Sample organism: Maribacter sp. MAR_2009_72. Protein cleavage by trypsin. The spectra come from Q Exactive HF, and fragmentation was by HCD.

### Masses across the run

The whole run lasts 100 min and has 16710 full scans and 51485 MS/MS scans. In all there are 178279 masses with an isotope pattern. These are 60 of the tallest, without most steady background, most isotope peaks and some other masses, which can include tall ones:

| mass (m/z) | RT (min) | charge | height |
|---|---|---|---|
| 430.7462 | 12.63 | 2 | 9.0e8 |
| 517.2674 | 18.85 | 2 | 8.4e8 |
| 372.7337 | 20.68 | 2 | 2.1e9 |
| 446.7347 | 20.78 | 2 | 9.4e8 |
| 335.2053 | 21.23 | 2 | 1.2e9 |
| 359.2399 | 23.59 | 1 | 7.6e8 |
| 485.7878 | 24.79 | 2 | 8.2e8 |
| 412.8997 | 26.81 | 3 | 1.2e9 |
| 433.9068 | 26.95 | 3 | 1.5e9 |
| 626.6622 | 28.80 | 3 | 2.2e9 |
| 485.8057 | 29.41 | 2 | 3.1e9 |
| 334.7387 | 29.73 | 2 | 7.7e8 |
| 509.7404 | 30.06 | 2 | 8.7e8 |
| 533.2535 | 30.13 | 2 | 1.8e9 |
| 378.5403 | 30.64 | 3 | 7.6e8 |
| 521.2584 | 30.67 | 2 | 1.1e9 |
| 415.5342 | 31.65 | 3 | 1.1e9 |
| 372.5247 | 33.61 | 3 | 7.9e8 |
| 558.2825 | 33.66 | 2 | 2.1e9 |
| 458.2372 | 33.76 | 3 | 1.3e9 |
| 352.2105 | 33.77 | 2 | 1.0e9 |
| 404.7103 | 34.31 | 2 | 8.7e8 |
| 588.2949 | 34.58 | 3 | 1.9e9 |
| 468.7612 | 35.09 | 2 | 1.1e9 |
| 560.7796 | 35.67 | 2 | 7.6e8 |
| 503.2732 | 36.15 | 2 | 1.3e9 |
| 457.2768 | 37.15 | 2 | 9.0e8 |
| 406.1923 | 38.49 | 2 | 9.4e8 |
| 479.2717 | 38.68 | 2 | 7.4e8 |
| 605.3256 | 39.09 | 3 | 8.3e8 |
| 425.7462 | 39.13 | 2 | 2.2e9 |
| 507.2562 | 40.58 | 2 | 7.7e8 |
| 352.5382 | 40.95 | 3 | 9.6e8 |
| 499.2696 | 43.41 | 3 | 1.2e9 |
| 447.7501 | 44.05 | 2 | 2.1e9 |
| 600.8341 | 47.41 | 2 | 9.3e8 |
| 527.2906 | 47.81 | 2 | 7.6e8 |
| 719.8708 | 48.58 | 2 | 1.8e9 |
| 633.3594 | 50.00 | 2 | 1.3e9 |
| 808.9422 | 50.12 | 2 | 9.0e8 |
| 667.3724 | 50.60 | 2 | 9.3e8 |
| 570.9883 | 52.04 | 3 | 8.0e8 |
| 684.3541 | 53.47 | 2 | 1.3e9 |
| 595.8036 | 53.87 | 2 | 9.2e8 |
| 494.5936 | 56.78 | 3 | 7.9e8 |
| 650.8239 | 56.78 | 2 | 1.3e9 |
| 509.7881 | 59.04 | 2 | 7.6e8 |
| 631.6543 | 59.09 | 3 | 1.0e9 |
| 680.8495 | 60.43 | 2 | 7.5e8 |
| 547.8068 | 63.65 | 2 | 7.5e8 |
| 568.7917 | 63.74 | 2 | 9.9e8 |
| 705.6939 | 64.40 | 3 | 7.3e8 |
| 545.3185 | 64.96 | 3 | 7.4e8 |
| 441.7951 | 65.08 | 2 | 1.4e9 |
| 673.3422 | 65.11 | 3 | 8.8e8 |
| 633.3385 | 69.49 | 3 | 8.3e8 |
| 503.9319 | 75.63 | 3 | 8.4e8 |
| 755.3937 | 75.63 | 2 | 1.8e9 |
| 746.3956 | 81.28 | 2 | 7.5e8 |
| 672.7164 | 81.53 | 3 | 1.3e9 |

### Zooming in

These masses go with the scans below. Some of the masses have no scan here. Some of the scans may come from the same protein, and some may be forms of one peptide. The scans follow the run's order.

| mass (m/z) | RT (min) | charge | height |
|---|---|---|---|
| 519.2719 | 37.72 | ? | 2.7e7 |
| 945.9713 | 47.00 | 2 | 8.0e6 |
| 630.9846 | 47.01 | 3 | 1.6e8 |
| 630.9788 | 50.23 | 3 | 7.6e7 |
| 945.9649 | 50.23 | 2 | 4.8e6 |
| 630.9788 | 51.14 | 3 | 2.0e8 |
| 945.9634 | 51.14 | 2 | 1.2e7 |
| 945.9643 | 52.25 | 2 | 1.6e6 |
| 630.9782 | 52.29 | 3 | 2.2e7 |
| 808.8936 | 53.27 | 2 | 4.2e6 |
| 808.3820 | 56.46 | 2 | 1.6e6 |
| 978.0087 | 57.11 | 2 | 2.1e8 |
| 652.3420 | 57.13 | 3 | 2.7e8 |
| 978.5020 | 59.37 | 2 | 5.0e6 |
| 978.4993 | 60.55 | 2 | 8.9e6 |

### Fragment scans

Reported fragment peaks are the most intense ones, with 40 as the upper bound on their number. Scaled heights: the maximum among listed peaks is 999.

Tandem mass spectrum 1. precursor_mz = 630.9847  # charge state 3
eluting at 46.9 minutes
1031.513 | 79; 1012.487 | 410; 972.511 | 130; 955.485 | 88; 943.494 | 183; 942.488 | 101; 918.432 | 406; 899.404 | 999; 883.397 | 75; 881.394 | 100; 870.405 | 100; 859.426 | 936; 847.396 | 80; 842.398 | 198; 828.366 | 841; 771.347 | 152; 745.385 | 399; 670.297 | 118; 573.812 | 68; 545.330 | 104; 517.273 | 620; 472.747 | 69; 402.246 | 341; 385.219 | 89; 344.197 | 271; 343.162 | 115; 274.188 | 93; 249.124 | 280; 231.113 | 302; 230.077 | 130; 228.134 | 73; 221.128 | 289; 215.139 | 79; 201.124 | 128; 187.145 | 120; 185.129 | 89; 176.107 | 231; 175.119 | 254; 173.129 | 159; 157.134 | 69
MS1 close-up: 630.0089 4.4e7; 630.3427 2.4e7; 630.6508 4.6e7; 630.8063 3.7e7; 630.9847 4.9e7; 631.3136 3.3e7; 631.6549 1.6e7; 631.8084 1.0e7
Possible sequences:
1. FKDINGDGAINDLDQVR picked at isotope +1: 99%
From: TonB-linked outer membrane protein, SusC/RagA family (SAMN05192540_1382, A0A1H4LQY5, Maribacter dokdonensis)
Fragment ions:
175.119: y1
230.077: int. GDG
274.188: y2
343.162: int. DIN
385.219: y3-NH3
402.246: y3
517.273: y4
745.385: y6
842.398: y7-NH3
847.396: b8
859.426: y7
918.432: b9
955.485: y8-NH3
972.511: y8
1031.513: b10

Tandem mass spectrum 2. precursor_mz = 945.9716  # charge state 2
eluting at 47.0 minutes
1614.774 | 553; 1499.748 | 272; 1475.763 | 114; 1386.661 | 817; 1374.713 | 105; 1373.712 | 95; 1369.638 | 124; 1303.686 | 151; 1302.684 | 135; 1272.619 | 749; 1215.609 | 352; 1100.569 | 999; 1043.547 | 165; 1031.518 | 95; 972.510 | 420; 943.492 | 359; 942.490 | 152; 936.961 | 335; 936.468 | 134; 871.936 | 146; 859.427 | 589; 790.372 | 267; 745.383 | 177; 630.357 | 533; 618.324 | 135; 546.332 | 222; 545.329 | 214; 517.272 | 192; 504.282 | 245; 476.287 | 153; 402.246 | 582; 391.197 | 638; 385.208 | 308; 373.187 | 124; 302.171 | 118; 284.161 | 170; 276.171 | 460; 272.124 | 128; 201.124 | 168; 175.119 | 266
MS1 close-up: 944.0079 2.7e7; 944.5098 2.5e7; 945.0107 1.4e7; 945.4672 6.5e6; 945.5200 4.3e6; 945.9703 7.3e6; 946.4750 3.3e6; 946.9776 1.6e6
Possible sequences:
1. FKDINGDGAINDLDQVR picked at isotope +1: 99%
From: TonB-linked outer membrane protein, SusC/RagA family (SAMN05192540_1382, A0A1H4LQY5, Maribacter dokdonensis)
Fragment ions:
175.119: y1
276.171: b2
373.187: b3-H2O
391.197: b3
402.246: y3
476.287: a4
504.282: b4
517.272: y4
618.324: b5
630.357: y5
745.383: y6
790.372: b7
859.427: y7
871.936: y16^2
936.468: precursor-H2O^2
936.961: precursor-NH3^2
972.510: y8
1031.518: b10
1043.547: y9
1100.569: y10
1272.619: y12
1369.638: y13-NH3
1386.661: y13
1499.748: y14
1614.774: y15

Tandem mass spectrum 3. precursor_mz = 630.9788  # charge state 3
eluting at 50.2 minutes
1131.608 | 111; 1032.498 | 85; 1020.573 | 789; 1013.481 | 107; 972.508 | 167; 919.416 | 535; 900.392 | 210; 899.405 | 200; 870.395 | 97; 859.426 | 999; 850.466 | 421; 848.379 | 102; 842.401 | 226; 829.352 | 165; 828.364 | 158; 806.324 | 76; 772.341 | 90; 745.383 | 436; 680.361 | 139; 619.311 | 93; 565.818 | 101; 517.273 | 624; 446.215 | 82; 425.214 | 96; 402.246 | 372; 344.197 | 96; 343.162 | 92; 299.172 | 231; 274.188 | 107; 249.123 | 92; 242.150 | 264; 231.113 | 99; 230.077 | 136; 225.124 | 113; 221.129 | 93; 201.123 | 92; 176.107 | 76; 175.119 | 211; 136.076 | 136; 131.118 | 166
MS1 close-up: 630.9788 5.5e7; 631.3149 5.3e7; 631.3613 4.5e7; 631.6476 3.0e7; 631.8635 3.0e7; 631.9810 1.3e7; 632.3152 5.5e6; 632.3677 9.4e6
Possible sequences:
1. FKDIN(deam)GDGAINDLDQVR: 95%
From: TonB-linked outer membrane protein, SusC/RagA family (SAMN05192540_1382, A0A1H4LQY5, Maribacter dokdonensis)
Fragment ions:
175.119: y1
230.077: int. ND
242.150: int. GAI
274.188: y2
299.172: int. AIN
343.162: int. IND
402.246: y3
517.273: y4
619.311: b5
745.383: y6
842.401: y7-NH3
848.379: b8
859.426: y7
919.416: b9
972.508: y8
1032.498: b10

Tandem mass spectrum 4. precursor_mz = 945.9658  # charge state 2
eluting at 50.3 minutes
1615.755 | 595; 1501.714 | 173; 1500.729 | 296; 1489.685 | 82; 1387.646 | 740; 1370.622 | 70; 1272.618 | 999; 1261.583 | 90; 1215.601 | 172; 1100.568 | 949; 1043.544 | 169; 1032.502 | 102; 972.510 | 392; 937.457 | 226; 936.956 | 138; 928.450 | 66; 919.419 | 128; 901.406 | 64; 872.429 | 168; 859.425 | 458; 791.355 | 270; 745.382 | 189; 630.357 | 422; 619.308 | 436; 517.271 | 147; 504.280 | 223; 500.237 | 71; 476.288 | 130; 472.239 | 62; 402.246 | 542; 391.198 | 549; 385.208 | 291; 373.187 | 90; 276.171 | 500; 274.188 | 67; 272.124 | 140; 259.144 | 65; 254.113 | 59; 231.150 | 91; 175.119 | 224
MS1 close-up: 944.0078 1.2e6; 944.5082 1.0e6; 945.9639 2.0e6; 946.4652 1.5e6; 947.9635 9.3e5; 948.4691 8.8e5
The same neutral mass as scan 3, at another charge and at about the same time. Shared peaks include scan 3's b10, y1, y2, y3, y4, y6, y7 and y8.
Possible sequences:
1. FKDIN(deam)GDGAINDLDQVR: 99%
From: TonB-linked outer membrane protein, SusC/RagA family (SAMN05192540_1382, A0A1H4LQY5, Maribacter dokdonensis)
Fragment ions:
175.119: y1
259.144: b2-NH3
274.188: y2
276.171: b2
373.187: b3-H2O
391.198: b3
402.246: y3
472.239: int. KDIN(deam)
476.288: a4
504.280: b4
517.271: y4
619.308: b5
630.357: y5
745.382: y6
791.355: b7
859.425: y7
872.429: y16^2
901.406: b9-H2O
919.419: b9
936.956: precursor-H2O^2
937.457: precursor-NH3^2
972.510: y8
1032.502: b10
1043.544: y9
1100.568: y10
1215.601: y11
1272.618: y12
1370.622: y13-NH3
1387.646: y13
1489.685: b14
1500.729: y14
1615.755: y15

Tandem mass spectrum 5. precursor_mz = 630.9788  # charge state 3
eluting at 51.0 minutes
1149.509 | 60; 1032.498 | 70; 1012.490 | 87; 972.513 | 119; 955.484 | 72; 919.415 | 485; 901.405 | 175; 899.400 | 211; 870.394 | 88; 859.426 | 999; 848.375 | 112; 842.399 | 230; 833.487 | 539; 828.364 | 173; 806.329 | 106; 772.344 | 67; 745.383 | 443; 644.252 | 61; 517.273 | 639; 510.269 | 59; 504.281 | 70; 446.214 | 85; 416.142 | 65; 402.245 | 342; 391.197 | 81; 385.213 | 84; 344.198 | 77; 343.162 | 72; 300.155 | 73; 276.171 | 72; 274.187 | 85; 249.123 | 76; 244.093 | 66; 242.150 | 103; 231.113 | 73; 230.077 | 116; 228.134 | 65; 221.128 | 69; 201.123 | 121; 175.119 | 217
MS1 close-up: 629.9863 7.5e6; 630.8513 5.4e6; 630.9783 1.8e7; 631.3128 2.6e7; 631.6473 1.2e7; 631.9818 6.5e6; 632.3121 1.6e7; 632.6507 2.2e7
Same precursor as scan 3. Recurring here: that scan's b10, y1, y2, y3, y4, y6, y7 and y8.
Possible sequences:
1. FKDIN(deam)GDGAINDLDQVR: 90%
From: TonB-linked outer membrane protein, SusC/RagA family (SAMN05192540_1382, A0A1H4LQY5, Maribacter dokdonensis)
Fragment ions:
175.119: y1
228.134: int. IN
230.077: int. ND
242.150: int. GAI
244.093: int. DQ
274.187: y2
276.171: b2
343.162: int. IND
391.197: b3
402.245: y3
504.281: b4
517.273: y4
745.383: y6
842.399: y7-NH3
848.375: b8
859.426: y7
901.405: b9-H2O
919.415: b9
955.484: y8-NH3
972.513: y8
1032.498: b10

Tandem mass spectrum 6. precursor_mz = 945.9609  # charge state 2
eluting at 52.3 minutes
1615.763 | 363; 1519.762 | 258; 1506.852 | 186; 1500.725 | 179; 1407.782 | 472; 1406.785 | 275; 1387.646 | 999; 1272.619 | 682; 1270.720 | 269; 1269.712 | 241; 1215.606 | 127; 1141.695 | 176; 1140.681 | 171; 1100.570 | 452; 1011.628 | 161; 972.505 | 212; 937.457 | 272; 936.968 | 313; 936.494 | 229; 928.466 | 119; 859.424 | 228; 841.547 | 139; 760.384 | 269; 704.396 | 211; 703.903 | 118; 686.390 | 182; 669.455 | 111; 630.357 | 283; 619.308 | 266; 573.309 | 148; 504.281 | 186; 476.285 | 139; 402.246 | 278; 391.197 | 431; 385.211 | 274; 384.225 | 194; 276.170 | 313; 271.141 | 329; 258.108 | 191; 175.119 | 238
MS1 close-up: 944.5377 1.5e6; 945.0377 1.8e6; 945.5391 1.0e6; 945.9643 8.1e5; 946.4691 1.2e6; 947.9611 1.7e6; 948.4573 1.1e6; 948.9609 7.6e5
The same neutral mass as scan 3, at another charge, but 2 min later. The peaks in common include scan 3's b5, y1, y3, y7 and y8.
Possible sequences:
1. FKDIN(deam)GDGAINDLDQVR: 99%
From: TonB-linked outer membrane protein, SusC/RagA family (SAMN05192540_1382, A0A1H4LQY5, Maribacter dokdonensis)
Fragment ions:
175.119: y1
276.170: b2
391.197: b3
402.246: y3
476.285: a4
504.281: b4
619.308: b5
630.357: y5
859.424: y7
937.457: precursor-NH3^2
972.505: y8
1100.570: y10
1215.606: y11
1272.619: y12
1387.646: y13
1500.725: y14
1615.763: y15

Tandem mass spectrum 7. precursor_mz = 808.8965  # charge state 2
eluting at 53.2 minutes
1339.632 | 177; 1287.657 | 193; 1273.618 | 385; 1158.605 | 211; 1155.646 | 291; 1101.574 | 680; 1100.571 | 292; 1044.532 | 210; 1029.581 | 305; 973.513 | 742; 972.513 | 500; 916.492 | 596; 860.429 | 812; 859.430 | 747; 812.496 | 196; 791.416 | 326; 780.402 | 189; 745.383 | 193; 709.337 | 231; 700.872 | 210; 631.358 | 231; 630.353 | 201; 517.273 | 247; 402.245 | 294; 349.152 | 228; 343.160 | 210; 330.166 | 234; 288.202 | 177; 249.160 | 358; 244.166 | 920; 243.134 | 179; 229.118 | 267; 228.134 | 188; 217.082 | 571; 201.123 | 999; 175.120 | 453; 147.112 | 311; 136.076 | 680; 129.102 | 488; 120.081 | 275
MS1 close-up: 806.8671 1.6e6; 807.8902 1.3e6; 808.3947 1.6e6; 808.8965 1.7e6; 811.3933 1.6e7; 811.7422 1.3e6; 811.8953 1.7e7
Possible sequences:
1. DINGDGAINDLDQVR picked at isotope +2: 99%
From: TonB-linked outer membrane protein, SusC/RagA family (SAMN05192540_1382, A0A1H4LQY5, Maribacter dokdonensis)
Fragment ions:
175.120: y1
201.123: a2
229.118: b2
343.160: b3
402.245: y3
517.273: y4
630.353: y5
631.358: y5 M+1
745.383: y6
859.430: y7
860.429: y7 M+1
972.513: y8
973.513: y8 M+1
1100.571: y10
1101.574: y10 M+1

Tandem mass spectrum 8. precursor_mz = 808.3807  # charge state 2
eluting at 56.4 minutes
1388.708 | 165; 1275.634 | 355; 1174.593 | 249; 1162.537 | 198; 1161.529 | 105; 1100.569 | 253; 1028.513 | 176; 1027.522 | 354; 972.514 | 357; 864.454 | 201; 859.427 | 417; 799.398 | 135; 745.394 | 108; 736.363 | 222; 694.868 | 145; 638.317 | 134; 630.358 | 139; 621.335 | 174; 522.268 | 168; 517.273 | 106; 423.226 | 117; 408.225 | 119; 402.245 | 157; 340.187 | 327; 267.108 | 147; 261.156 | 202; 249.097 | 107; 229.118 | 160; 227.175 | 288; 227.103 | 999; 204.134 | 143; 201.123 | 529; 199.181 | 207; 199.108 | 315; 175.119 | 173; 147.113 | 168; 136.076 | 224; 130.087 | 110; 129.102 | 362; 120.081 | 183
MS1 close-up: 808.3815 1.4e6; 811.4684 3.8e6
Relative to scan 6, the neutral mass is about 275.16 Da lighter. Shared peaks include scan 6's y1, y3, y5, y7, y8 and y10. Shifted by that mass: that scan's b4 to 229.118 (b2 here).
Possible sequences:
1. DIN(deam)GDGAINDLDQVR: 95%
From: TonB-linked outer membrane protein, SusC/RagA family (SAMN05192540_1382, A0A1H4LQY5, Maribacter dokdonensis)
Fragment ions:
175.119: y1
201.123: a2
229.118: b2
402.245: y3
517.273: y4
630.358: y5
859.427: y7
972.514: y8
1100.569: y10

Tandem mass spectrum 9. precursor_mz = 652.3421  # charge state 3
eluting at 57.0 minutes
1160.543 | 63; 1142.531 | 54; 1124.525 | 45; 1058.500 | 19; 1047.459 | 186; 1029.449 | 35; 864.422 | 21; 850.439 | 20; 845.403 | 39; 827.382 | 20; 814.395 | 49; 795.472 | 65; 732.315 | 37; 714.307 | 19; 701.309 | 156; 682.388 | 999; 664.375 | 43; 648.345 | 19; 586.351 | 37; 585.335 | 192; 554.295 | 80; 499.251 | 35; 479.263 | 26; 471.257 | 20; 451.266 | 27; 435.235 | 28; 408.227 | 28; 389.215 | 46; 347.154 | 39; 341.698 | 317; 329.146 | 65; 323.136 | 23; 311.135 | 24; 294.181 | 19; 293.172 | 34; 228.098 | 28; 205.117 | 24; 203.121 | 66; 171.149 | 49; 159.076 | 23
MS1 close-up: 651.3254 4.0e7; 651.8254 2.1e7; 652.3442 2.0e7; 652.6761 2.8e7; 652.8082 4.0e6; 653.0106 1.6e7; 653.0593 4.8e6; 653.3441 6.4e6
Possible sequences:
1. TGSTPGSSGISDLLPPVNAGK: 90%
From: TonB-linked outer membrane protein, SusC/RagA family (SAMN05192540_1382, A0A1H4LQY5, Maribacter dokdonensis)
Fragment ions:
159.076: b2
228.098: b3-H2O
293.172: y6^2
294.181: int. PPV
329.146: b4-H2O
341.698: y7^2
347.154: b4
389.215: y4
408.227: int. PPVN
471.257: y5-NH3
479.263: int. PPVNA
499.251: int. PGSSGI
585.335: y6
682.388: y7
714.307: b9-H2O
732.315: b9
795.472: y8
827.382: b10-H2O
845.403: b10
1029.449: b12-H2O
1047.459: b12
1142.531: b13-H2O
1160.543: b13

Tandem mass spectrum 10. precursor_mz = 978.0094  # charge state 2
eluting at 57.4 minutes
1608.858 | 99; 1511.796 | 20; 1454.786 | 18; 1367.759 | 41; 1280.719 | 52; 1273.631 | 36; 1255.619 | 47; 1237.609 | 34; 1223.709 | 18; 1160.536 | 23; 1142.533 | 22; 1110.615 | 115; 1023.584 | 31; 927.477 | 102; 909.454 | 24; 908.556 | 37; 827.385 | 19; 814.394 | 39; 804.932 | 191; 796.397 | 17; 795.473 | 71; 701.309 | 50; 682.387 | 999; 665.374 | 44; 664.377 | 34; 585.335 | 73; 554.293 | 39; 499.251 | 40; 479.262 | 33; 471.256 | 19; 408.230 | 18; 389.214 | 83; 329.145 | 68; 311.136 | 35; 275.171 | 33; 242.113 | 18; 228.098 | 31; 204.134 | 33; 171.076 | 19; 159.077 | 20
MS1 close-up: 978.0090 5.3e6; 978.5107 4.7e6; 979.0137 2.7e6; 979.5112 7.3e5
The same neutral mass as scan 9, in a different charge state and at about the same time. Recurring here: scan 9's b2, b13, y4, y6, y7 and y8.
Possible sequences:
1. TGSTPGSSGISDLLPPVNAGK: 99%
From: TonB-linked outer membrane protein, SusC/RagA family (SAMN05192540_1382, A0A1H4LQY5, Maribacter dokdonensis)
Fragment ions:
159.077: b2
204.134: y2
228.098: b3-H2O
242.113: int. PGS
275.171: y3
329.145: b4-H2O
389.214: y4
471.256: y5-NH3
479.262: int. PPVNA
499.251: int. PGSSGI
585.335: y6
682.387: y7
795.473: y8
804.932: y17^2
827.385: b10-H2O
908.556: y9
927.477: y20^2
1023.584: y10
1110.615: y11
1142.533: b13-H2O
1160.536: b13
1223.709: y12
1255.619: b14-H2O
1273.631: b14
1280.719: y13
1367.759: y14
1454.786: y15
1511.796: y16
1608.858: y17

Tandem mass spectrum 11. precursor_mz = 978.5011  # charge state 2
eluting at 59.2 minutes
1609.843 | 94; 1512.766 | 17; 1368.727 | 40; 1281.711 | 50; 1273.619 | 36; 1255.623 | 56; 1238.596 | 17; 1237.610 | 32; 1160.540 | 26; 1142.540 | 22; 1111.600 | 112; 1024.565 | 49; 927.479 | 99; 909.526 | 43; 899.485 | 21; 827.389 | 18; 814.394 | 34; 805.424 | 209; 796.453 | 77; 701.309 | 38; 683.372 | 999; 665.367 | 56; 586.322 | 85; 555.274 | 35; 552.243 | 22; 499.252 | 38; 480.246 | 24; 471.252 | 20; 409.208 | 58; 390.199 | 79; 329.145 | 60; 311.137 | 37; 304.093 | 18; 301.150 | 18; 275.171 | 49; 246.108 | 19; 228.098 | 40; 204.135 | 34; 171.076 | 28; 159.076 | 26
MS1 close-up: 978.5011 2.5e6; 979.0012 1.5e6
Against scan 9, this peptide measures about 0.98 Da heavier. Shared peaks include that scan's b2 and b13. Moved by the same mass: that scan's y4 to 390.199, y6 to 586.322, y7 to 683.372, y8 to 796.453.
Possible sequences:
1. TGSTPGSSGISDLLPPVN(deam)AGK: 99%
From: TonB-linked outer membrane protein, SusC/RagA family (SAMN05192540_1382, A0A1H4LQY5, Maribacter dokdonensis)
Fragment ions:
159.076: b2
204.135: y2
228.098: b3-H2O
246.108: b3
275.171: y3
329.145: b4-H2O
390.199: y4
409.208: int. PPVN(deam)
480.246: int. PPVN(deam)A
499.252: int. PGSSGI
586.322: y6
683.372: y7
796.453: y8
805.424: y17^2
827.389: b10-H2O
1024.565: y10
1111.600: y11
1142.540: b13-H2O
1160.540: b13
1255.623: b14-H2O
1273.619: b14
1281.711: y13
1368.727: y14
1609.843: y17

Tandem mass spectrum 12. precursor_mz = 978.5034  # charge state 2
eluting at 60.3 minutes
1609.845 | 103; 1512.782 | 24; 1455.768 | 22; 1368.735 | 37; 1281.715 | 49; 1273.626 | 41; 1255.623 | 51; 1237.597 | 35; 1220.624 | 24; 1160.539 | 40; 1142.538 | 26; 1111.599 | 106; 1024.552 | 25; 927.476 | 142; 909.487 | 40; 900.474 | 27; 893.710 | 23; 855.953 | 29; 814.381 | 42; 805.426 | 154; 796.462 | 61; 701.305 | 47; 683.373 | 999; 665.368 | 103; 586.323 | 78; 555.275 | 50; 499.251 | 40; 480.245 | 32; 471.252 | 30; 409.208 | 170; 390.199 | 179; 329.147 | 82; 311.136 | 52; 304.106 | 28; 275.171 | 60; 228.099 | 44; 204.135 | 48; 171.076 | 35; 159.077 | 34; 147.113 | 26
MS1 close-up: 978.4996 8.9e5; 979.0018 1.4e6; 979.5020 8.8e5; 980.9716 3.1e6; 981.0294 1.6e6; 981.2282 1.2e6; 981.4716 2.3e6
Same precursor as scan 11. Recurring here: that scan's y6, y7, y8, y11, y13, y14, y17 and y17^2.
Possible sequences:
1. TGSTPGSSGISDLLPPVN(deam)AGK: 99%
From: TonB-linked outer membrane protein, SusC/RagA family (SAMN05192540_1382, A0A1H4LQY5, Maribacter dokdonensis)
Fragment ions:
147.113: y1
159.077: b2
204.135: y2
228.099: b3-H2O
275.171: y3
329.147: b4-H2O
390.199: y4
409.208: int. PPVN(deam)
480.245: int. PPVN(deam)A
499.251: int. PGSSGI
586.323: y6
683.373: y7
796.462: y8
805.426: y17^2
855.953: y18^2
1111.599: y11
1142.538: b13-H2O
1160.539: b13
1255.623: b14-H2O
1273.626: b14
1281.715: y13
1368.735: y14
1455.768: y15
1512.782: y16
1609.845: y17

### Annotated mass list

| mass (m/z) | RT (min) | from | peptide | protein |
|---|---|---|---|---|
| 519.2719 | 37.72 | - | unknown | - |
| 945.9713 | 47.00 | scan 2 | FKDINGDGAINDLDQVR picked at isotope +1 | TonB-linked outer membrane protein, SusC/RagA family (A0A1H4LQY5) |
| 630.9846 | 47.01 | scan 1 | FKDINGDGAINDLDQVR picked at isotope +1 | TonB-linked outer membrane protein, SusC/RagA family (A0A1H4LQY5) |
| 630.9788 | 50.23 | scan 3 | FKDIN(deam)GDGAINDLDQVR | TonB-linked outer membrane protein, SusC/RagA family (A0A1H4LQY5) |
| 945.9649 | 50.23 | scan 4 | FKDIN(deam)GDGAINDLDQVR | TonB-linked outer membrane protein, SusC/RagA family (A0A1H4LQY5) |
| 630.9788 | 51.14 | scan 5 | FKDIN(deam)GDGAINDLDQVR | TonB-linked outer membrane protein, SusC/RagA family (A0A1H4LQY5) |
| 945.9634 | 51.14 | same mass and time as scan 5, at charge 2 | FKDIN(deam)GDGAINDLDQVR | TonB-linked outer membrane protein, SusC/RagA family (A0A1H4LQY5) |
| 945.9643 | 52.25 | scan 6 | FKDIN(deam)GDGAINDLDQVR | TonB-linked outer membrane protein, SusC/RagA family (A0A1H4LQY5) |
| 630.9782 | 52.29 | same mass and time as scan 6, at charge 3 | FKDIN(deam)GDGAINDLDQVR | TonB-linked outer membrane protein, SusC/RagA family (A0A1H4LQY5) |
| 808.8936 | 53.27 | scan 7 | DINGDGAINDLDQVR picked at isotope +2 | TonB-linked outer membrane protein, SusC/RagA family (A0A1H4LQY5) |
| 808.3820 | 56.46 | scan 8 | DIN(deam)GDGAINDLDQVR | TonB-linked outer membrane protein, SusC/RagA family (A0A1H4LQY5) |
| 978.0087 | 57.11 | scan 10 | TGSTPGSSGISDLLPPVNAGK | TonB-linked outer membrane protein, SusC/RagA family (A0A1H4LQY5) |
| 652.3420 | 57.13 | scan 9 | TGSTPGSSGISDLLPPVNAGK | TonB-linked outer membrane protein, SusC/RagA family (A0A1H4LQY5) |
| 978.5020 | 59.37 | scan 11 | TGSTPGSSGISDLLPPVN(deam)AGK | TonB-linked outer membrane protein, SusC/RagA family (A0A1H4LQY5) |
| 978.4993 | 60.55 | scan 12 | TGSTPGSSGISDLLPPVN(deam)AGK | TonB-linked outer membrane protein, SusC/RagA family (A0A1H4LQY5) |

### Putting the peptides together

- Scans 1, 2, 3, 4, 5, 6, 7, 8, 9, 10, 11 and 12: 3 peptides of TonB-linked outer membrane protein, SusC/RagA family (SAMN05192540_1382, A0A1H4LQY5, Maribacter dokdonensis). These scans cover residues 790-810 and 904-920 of its 1083 residues.